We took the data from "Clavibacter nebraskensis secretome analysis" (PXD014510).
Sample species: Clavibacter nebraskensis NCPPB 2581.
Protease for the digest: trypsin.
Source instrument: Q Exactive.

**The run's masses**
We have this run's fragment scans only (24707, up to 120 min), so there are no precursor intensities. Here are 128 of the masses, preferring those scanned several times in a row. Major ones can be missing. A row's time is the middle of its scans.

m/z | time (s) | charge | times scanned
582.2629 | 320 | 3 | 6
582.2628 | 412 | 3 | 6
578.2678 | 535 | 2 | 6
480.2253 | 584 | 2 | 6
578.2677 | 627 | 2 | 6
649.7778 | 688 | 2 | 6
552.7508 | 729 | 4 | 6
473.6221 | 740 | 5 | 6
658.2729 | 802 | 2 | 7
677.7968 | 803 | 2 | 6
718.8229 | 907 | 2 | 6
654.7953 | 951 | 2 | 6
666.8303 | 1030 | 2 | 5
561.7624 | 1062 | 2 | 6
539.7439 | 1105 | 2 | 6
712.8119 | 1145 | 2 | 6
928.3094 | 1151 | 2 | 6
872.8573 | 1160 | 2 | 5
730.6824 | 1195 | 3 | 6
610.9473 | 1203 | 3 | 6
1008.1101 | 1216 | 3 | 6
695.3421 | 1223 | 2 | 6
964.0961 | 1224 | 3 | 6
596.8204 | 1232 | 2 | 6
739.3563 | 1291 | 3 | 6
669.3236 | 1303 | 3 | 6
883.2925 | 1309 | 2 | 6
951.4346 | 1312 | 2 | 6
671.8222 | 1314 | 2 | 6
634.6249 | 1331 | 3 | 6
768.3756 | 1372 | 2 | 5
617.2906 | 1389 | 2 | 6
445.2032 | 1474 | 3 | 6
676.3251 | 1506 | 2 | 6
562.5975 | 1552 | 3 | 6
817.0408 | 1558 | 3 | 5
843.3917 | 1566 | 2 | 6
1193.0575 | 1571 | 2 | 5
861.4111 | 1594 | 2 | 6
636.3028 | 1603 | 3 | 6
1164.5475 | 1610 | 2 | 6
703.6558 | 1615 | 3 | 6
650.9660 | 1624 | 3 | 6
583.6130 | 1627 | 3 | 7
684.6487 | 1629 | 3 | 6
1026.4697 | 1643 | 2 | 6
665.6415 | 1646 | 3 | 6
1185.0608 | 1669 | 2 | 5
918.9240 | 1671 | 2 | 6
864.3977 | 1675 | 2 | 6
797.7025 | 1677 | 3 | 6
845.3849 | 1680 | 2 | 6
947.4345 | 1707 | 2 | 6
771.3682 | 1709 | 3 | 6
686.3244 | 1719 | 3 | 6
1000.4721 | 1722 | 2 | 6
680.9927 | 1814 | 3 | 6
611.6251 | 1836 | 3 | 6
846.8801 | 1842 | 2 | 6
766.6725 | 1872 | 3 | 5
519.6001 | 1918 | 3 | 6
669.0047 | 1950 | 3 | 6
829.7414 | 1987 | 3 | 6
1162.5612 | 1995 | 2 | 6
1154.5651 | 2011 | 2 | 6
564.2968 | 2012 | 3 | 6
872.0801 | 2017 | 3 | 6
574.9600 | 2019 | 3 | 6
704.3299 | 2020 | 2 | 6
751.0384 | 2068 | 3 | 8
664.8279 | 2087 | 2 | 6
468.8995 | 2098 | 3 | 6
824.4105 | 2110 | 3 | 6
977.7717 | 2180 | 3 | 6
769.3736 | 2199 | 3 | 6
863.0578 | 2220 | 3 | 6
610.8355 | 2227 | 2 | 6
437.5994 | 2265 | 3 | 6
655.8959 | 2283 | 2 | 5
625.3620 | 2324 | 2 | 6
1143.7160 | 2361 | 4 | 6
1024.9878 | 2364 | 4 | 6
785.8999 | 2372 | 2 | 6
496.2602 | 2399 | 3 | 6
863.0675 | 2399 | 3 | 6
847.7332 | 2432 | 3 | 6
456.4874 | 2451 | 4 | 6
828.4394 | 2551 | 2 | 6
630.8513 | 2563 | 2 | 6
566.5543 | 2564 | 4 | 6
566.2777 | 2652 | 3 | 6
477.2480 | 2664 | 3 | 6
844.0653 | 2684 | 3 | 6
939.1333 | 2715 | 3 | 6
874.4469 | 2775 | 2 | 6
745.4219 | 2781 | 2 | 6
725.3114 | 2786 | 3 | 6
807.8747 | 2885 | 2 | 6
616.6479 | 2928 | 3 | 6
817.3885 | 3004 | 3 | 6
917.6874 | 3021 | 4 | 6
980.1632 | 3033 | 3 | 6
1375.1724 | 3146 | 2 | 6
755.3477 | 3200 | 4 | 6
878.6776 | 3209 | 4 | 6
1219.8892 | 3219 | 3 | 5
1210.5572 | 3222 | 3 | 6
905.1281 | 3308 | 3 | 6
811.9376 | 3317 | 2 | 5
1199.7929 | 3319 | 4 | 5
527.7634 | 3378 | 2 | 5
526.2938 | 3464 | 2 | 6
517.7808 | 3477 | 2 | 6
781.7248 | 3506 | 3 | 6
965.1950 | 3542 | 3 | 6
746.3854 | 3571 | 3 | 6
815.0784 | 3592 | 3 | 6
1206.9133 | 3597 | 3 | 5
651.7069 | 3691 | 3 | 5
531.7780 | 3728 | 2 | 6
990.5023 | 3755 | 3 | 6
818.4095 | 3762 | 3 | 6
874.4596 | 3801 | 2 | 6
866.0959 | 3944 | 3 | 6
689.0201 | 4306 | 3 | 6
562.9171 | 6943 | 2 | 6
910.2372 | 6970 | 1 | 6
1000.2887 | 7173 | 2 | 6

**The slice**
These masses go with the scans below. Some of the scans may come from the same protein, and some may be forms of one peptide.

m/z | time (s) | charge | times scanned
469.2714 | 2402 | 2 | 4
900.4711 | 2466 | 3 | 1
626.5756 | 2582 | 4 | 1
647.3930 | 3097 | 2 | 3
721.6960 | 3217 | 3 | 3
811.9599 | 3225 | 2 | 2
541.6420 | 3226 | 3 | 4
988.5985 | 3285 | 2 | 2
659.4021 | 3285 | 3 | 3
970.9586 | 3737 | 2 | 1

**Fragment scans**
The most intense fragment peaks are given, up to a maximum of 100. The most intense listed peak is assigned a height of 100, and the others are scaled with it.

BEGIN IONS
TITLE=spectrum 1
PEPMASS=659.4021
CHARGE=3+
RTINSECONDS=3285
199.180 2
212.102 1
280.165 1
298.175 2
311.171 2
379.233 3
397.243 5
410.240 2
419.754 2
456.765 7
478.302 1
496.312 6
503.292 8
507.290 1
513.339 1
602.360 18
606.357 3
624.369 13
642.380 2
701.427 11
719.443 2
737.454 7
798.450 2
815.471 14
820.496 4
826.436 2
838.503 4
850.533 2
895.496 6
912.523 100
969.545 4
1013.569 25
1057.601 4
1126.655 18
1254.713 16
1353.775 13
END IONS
Best hit: LIPVTVVQITPNVVTQVR, almost certain
From: Large ribosomal subunit protein uL3 (rplC, A0AAI8ZK23)
Ions assigned:
* 199.180 = a2
* 212.102 = internal PN
* 280.165 = internal PVT-H2O
* 298.175 = internal PVT
* 311.171 = internal PNV
* 397.243 = internal PVTV
* 410.240 = internal PNVV
* 456.765 = y8(2+)
* 496.312 = internal PVTVV
* 503.292 = y4
* 507.290 = y9(2+)
* 602.360 = y5
* 624.369 = internal PVTVVQ
* 701.427 = y6
* 798.450 = y7-NH3
* 815.471 = y7
* 850.533 = b8
* 895.496 = y8-NH3
* 912.523 = y8
* 1013.569 = y9
* 1126.655 = y10
* 1254.713 = y11
* 1353.775 = y12

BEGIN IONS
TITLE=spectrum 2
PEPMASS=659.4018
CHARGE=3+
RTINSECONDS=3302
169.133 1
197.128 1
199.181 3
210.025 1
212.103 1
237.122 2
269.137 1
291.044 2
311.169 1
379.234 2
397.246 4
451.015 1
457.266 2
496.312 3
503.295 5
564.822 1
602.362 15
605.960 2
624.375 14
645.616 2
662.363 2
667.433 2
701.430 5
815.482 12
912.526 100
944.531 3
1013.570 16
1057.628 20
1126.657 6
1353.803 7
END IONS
The same precursor as scan 1 and at about the same time. Shared peaks include that scan's y4, y5, y6, y7, y8, y9 and y10.
Best hit: LIPVTVVQITPNVVTQVR, highly likely
From: Large ribosomal subunit protein uL3 (rplC, A0AAI8ZK23)
Ions assigned:
* 169.133 = internal PV-CO
* 197.128 = internal PV
* 199.181 = a2
* 212.103 = internal PN
* 311.169 = internal PNV
* 397.246 = internal PVTV
* 496.312 = internal PVTVV
* 503.295 = y4
* 602.362 = y5
* 624.375 = internal PVTVVQ
* 701.430 = y6
* 815.482 = y7
* 912.526 = y8
* 1013.570 = y9
* 1126.657 = y10

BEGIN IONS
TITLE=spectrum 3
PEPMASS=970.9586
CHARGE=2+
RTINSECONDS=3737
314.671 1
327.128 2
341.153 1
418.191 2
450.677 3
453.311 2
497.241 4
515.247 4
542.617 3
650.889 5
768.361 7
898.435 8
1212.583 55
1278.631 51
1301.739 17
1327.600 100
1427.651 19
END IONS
Best hit: VADGTAVDPFAWLQEHAN, about even
From: Metalloendopeptidase, family M23B (CMN_02758, A0AAI8ZKL8), if the peptide is right
Ions assigned:
* 341.153 = y3
* 497.241 = b6-H2O
* 515.247 = b6
* 1212.583 = y10
* 1327.600 = y11

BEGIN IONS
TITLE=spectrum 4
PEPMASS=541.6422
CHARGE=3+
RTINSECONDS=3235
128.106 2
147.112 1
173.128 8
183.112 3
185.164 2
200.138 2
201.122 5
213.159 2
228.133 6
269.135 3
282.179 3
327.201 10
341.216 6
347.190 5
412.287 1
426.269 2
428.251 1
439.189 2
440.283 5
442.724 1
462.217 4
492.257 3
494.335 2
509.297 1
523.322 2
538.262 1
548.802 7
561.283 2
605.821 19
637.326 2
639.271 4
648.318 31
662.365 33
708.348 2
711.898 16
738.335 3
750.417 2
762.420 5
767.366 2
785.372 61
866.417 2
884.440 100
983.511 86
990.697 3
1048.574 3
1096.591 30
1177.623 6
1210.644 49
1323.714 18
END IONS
Best hit: VTVLNLVVHSVDAEK, almost certain
From: Large ribosomal subunit protein uL3 (rplC, A0AAI8ZK23)
Ions assigned:
* 147.112 = y1
* 173.128 = a2
* 183.112 = b2-H2O
* 185.164 = internal VL-CO
* 200.138 = internal LN-CO
* 201.122 = b2
* 213.159 = internal VL
* 228.133 = internal LN
* 282.179 = b3-H2O
* 327.201 = internal VLN
* 341.216 = internal LNL
* 347.190 = y3
* 426.269 = internal NLVV
* 428.251 = internal TVLN
* 439.189 = internal HSVD
* 440.283 = internal VLNL
* 442.724 = y8(2+)
* 462.217 = y4
* 492.257 = y9(2+)
* 548.802 = y10(2+)
* 561.283 = y5
* 605.821 = y11(2+)
* 648.318 = y6
* 662.365 = y12(2+)
* 711.898 = y13(2+)
* 762.420 = y14(2+)
* 767.366 = y7-H2O
* 785.372 = y7
* 884.440 = y8
* 983.511 = y9
* 1096.591 = y10
* 1210.644 = y11
* 1323.714 = y12

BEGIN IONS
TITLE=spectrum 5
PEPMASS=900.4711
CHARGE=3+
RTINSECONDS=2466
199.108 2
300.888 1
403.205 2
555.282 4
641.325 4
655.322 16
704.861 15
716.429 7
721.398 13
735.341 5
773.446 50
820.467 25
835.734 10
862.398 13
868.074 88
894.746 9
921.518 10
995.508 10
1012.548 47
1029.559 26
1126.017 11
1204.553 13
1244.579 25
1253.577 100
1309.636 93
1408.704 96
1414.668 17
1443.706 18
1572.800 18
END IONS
Best hit: VVTNAHVVTGSDEVYVQQGGTGQLLK, highly likely
From: Membrane-associated serine peptidase, subfamily S1C (CMN_01337, A0AAI9EIY8)
Ions assigned:
* 655.322 = b13(2+)
* 704.861 = b14(2+)
* 716.429 = y7
* 721.398 = b7
* 773.446 = y8
* 820.467 = b8
* 921.518 = b9
* 1012.548 = y10-NH3
* 1029.559 = y10
* 1309.636 = b13
* 1408.704 = b14

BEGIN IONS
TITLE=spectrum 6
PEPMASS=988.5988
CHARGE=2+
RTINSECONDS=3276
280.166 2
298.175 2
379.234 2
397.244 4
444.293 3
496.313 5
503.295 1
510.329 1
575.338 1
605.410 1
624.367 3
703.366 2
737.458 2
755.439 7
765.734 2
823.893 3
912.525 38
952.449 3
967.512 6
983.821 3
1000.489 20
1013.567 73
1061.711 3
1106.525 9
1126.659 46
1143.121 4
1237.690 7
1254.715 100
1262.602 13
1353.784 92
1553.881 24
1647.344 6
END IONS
The same neutral mass as scan 2, at another charge and at about the same time. Recurring here: scan 2's y4, y8, y9 and y10.
Best hit: LIPVTVVQITPNVVTQVR, highly likely
From: Large ribosomal subunit protein uL3 (rplC, A0AAI8ZK23)
Ions assigned:
* 280.166 = internal PVT-H2O
* 298.175 = internal PVT
* 397.244 = internal PVTV
* 496.313 = internal PVTVV
* 503.295 = y4
* 605.410 = b6-H2O
* 624.367 = internal PVTVVQ
* 912.525 = y8
* 1013.567 = y9
* 1126.659 = y10
* 1237.690 = y11-NH3
* 1254.715 = y11
* 1353.784 = y12
* 1553.881 = y14

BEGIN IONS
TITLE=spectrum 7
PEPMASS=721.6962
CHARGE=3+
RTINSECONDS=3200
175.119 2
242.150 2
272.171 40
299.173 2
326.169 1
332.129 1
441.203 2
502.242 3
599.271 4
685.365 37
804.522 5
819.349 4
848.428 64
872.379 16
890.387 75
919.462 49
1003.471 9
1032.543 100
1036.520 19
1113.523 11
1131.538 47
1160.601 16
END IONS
Best hit: TPEVDGYGAIQIAYGQIDPR, almost certain
From: Large ribosomal subunit protein uL3 (rplC, A0AAI8ZK23)
Ions assigned:
* 175.119 = y1
* 242.150 = internal IQ
* 272.171 = y2
* 299.173 = internal GQI
* 326.169 = internal PEV
* 599.271 = b6
* 685.365 = y6
* 819.349 = b8
* 848.428 = y7
* 872.379 = b9-H2O
* 890.387 = b9
* 919.462 = y8
* 1003.471 = b10
* 1032.543 = y9
* 1113.523 = b11-H2O
* 1131.538 = b11
* 1160.601 = y10

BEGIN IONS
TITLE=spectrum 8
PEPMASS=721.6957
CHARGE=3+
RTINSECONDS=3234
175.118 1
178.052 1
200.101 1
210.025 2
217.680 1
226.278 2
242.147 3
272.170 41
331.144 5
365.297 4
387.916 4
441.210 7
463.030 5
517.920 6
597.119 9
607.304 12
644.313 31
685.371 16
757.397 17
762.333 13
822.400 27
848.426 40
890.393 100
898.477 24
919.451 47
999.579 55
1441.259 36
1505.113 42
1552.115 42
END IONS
Same precursor as scan 7. Shared peaks include scan 7's b9, y1, y2, y6, y7 and y8.
Best hit: TPEVDGYGAIQIAYGQIDPR, highly likely
From: Large ribosomal subunit protein uL3 (rplC, A0AAI8ZK23)
Ions assigned:
* 175.118 = y1
* 242.147 = internal IQ
* 272.170 = y2
* 685.371 = y6
* 762.333 = b7
* 848.426 = y7
* 890.393 = b9
* 919.451 = y8

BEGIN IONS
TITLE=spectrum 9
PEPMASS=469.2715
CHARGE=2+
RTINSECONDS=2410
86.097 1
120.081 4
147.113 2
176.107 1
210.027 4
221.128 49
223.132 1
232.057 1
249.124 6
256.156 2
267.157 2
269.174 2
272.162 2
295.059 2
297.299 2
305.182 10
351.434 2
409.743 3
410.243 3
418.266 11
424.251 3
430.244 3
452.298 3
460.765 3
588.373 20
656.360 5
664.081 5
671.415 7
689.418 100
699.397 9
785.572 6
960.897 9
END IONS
Best hit: TFTGLLGTK, almost certain
From: Large ribosomal subunit protein uL3 (rplC, A0AAI8ZK23)
Ions assigned:
* 86.097 = imm L/I
* 120.081 = imm F
* 147.113 = y1
* 221.128 = a2
* 249.124 = b2
* 272.162 = internal TGL
* 305.182 = y3
* 409.743 = y8-H2O(2+)
* 418.266 = y4
* 588.373 = y6
* 671.415 = y7-H2O
* 689.418 = y7

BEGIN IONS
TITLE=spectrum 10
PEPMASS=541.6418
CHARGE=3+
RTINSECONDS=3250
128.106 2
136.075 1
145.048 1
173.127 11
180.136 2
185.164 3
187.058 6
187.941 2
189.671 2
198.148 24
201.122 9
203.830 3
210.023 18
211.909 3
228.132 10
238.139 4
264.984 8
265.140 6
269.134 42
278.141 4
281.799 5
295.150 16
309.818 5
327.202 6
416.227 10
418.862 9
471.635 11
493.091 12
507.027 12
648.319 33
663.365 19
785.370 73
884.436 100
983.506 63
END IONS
The same precursor as scan 4 and at about the same time. Recurring here: that scan's b2, y6, y7, y8 and y9.
Best hit: VTVLNLVVHSVDAEK, highly likely
From: Large ribosomal subunit protein uL3 (rplC, A0AAI8ZK23)
Ions assigned:
* 173.127 = a2
* 201.122 = b2
* 228.132 = internal LN
* 648.319 = y6
* 785.370 = y7
* 884.436 = y8
* 983.506 = y9

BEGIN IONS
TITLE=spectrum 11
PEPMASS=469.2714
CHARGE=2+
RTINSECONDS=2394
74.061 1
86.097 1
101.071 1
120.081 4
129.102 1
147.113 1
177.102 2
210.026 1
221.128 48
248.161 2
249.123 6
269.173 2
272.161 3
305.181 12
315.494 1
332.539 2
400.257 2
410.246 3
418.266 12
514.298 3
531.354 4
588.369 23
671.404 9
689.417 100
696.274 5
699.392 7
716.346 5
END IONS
The same precursor as scan 9 and at about the same time. The peaks in common include scan 9's b2, y1, y3, y4, y6 and y7.
Best hit: TFTGLLGTK, almost certain
From: Large ribosomal subunit protein uL3 (rplC, A0AAI8ZK23)
Ions assigned:
* 74.061 = a1
* 86.097 = imm L/I
* 120.081 = imm F
* 129.102 = y1-H2O
* 147.113 = y1
* 221.128 = a2
* 248.161 = y2
* 249.123 = b2
* 272.161 = internal TGL
* 305.181 = y3
* 400.257 = y4-H2O
* 418.266 = y4
* 531.354 = y5
* 588.369 = y6
* 671.404 = y7-H2O
* 689.417 = y7

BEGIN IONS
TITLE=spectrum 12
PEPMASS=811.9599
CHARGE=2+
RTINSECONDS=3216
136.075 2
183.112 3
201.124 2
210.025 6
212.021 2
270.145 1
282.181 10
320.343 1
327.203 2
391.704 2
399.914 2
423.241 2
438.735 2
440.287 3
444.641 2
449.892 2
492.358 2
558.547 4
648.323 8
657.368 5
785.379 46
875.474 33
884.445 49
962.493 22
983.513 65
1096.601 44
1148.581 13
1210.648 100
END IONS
Same neutral mass as scan 4, at another charge and at about the same time. Shared peaks include scan 4's b2, y6, y7, y8, y9, y10 and y11.
Best hit: VTVLNLVVHSVDAEK, almost certain
From: Large ribosomal subunit protein uL3 (rplC, A0AAI8ZK23)
Ions assigned:
* 183.112 = b2-H2O
* 201.124 = b2
* 282.181 = b3-H2O
* 327.203 = internal VLN
* 440.287 = internal VLNL
* 648.323 = y6
* 785.379 = y7
* 884.445 = y8
* 983.513 = y9
* 1096.601 = y10
* 1210.648 = y11

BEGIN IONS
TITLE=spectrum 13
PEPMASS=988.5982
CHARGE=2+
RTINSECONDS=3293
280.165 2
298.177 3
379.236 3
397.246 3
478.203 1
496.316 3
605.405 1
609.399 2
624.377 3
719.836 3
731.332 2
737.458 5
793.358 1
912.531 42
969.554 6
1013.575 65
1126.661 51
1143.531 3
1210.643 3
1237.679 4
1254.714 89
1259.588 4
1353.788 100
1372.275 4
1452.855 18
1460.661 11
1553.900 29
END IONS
The same precursor as scan 6 and at about the same time. Recurring here: scan 6's y8, y9, y10, y11, y12 and y14.
Best hit: LIPVTVVQITPNVVTQVR, highly likely
From: Large ribosomal subunit protein uL3 (rplC, A0AAI8ZK23)
Ions assigned:
* 280.165 = internal PVT-H2O
* 298.177 = internal PVT
* 397.246 = internal PVTV
* 496.316 = internal PVTVV
* 605.405 = b6-H2O
* 912.531 = y8
* 1013.575 = y9
* 1126.661 = y10
* 1237.679 = y11-NH3
* 1254.714 = y11
* 1353.788 = y12
* 1452.855 = y13
* 1553.900 = y14

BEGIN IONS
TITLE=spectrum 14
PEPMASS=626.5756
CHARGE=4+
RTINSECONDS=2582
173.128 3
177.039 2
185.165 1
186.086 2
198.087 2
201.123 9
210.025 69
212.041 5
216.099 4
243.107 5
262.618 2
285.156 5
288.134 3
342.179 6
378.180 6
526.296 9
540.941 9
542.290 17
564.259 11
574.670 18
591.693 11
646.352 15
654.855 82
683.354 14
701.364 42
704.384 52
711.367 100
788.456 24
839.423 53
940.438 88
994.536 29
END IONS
Best hit: VGQQIGQVGNTGASTGPHLHFEIR, about even
From: Metalloendopeptidase, family M23B (CMN_02758, A0AAI8ZKL8), if the peptide is right
Ions assigned:
* 198.087 = internal GAS-H2O
* 216.099 = internal GAS
* 285.156 = b3
* 342.179 = y5-H2O(2+)
* 526.296 = b5
* 683.354 = y5-H2O
* 701.364 = y5
* 711.367 = b7

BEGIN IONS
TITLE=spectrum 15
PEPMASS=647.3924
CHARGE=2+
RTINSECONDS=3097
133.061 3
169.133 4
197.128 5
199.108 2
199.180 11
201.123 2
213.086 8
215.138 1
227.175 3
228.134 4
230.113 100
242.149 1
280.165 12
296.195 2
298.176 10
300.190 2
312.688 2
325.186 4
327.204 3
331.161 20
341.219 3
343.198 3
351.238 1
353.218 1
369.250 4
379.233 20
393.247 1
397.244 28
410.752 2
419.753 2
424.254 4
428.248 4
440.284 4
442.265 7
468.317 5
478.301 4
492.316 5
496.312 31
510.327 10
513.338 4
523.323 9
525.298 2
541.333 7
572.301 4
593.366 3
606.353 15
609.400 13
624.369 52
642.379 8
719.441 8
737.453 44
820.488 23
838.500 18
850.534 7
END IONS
Against scan 13, the neutral mass is about 682.41 Da lighter. Shifted by that mass: scan 13's y8 to 230.113 (y2 here), y9 to 331.161 (y3 here), y11 to 572.301 (y5 here).
Best hit: LIPVTVVQITPN, almost certain
From: Large ribosomal subunit protein uL3 (rplC, A0AAI8ZK23)
Ions assigned:
* 133.061 = y1
* 199.180 = a2
* 213.086 = y2-NH3
* 227.175 = b2
* 230.113 = y2
* 280.165 = internal PVT-H2O
* 298.176 = internal PVT
* 300.190 = internal VTV
* 325.186 = internal QIT-H2O
* 327.204 = internal VVQ
* 331.161 = y3
* 341.219 = internal VQI
* 343.198 = internal QIT
* 397.244 = internal PVTV
* 428.248 = internal TVVQ
* 440.284 = internal VVQI
* 442.265 = internal VQIT
* 496.312 = internal PVTVV
* 572.301 = y5
* 624.369 = internal PVTVVQ
* 850.534 = b8

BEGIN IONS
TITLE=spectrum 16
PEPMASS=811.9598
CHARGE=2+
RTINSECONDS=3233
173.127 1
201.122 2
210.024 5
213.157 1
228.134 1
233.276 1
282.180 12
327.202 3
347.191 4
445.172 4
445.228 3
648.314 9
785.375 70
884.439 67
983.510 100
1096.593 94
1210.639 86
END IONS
Same precursor as scan 12 and at about the same time. Shared peaks include that scan's b2, y6, y7, y8, y9, y10 and y11.
Best hit: VTVLNLVVHSVDAEK, almost certain
From: Large ribosomal subunit protein uL3 (rplC, A0AAI8ZK23)
Ions assigned:
* 173.127 = a2
* 201.122 = b2
* 213.157 = internal VL
* 228.134 = internal LN
* 282.180 = b3-H2O
* 327.202 = internal VLN
* 347.191 = y3
* 648.314 = y6
* 785.375 = y7
* 884.439 = y8
* 983.510 = y9
* 1096.593 = y10
* 1210.639 = y11

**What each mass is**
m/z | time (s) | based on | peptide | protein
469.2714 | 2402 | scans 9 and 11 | TFTGLLGTK | rplC
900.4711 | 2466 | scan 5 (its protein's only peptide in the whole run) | VVTNAHVVTGSDEVYVQQGGTGQLLK | Membrane-associated serine peptidase, subfamily S1C (A0AAI9EIY8) (rests on one peptide)
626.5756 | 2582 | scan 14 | VGQQIGQVGNTGASTGPHLHFEIR (uncertain) | Metalloendopeptidase, family M23B (A0AAI8ZKL8), if the peptide is right
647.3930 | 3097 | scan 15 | LIPVTVVQITPN | rplC
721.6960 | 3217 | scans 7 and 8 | TPEVDGYGAIQIAYGQIDPR | rplC
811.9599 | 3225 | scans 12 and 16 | VTVLNLVVHSVDAEK | rplC
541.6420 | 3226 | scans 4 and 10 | VTVLNLVVHSVDAEK | rplC
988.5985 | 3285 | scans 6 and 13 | LIPVTVVQITPNVVTQVR | rplC
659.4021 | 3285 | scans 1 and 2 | LIPVTVVQITPNVVTQVR | rplC
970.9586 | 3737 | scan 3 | VADGTAVDPFAWLQEHAN (uncertain) | Metalloendopeptidase, family M23B (A0AAI8ZKL8), if the peptide is right

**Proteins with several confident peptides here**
- Scans 1, 2, 4, 6, 7, 8, 9, 10, 11, 12, 13, 15 and 16: 5 peptides of Large ribosomal subunit protein uL3 (rplC, A0AAI8ZK23). These scans cover residues 7-15, 28-65 and 177-191 of its 217 residues.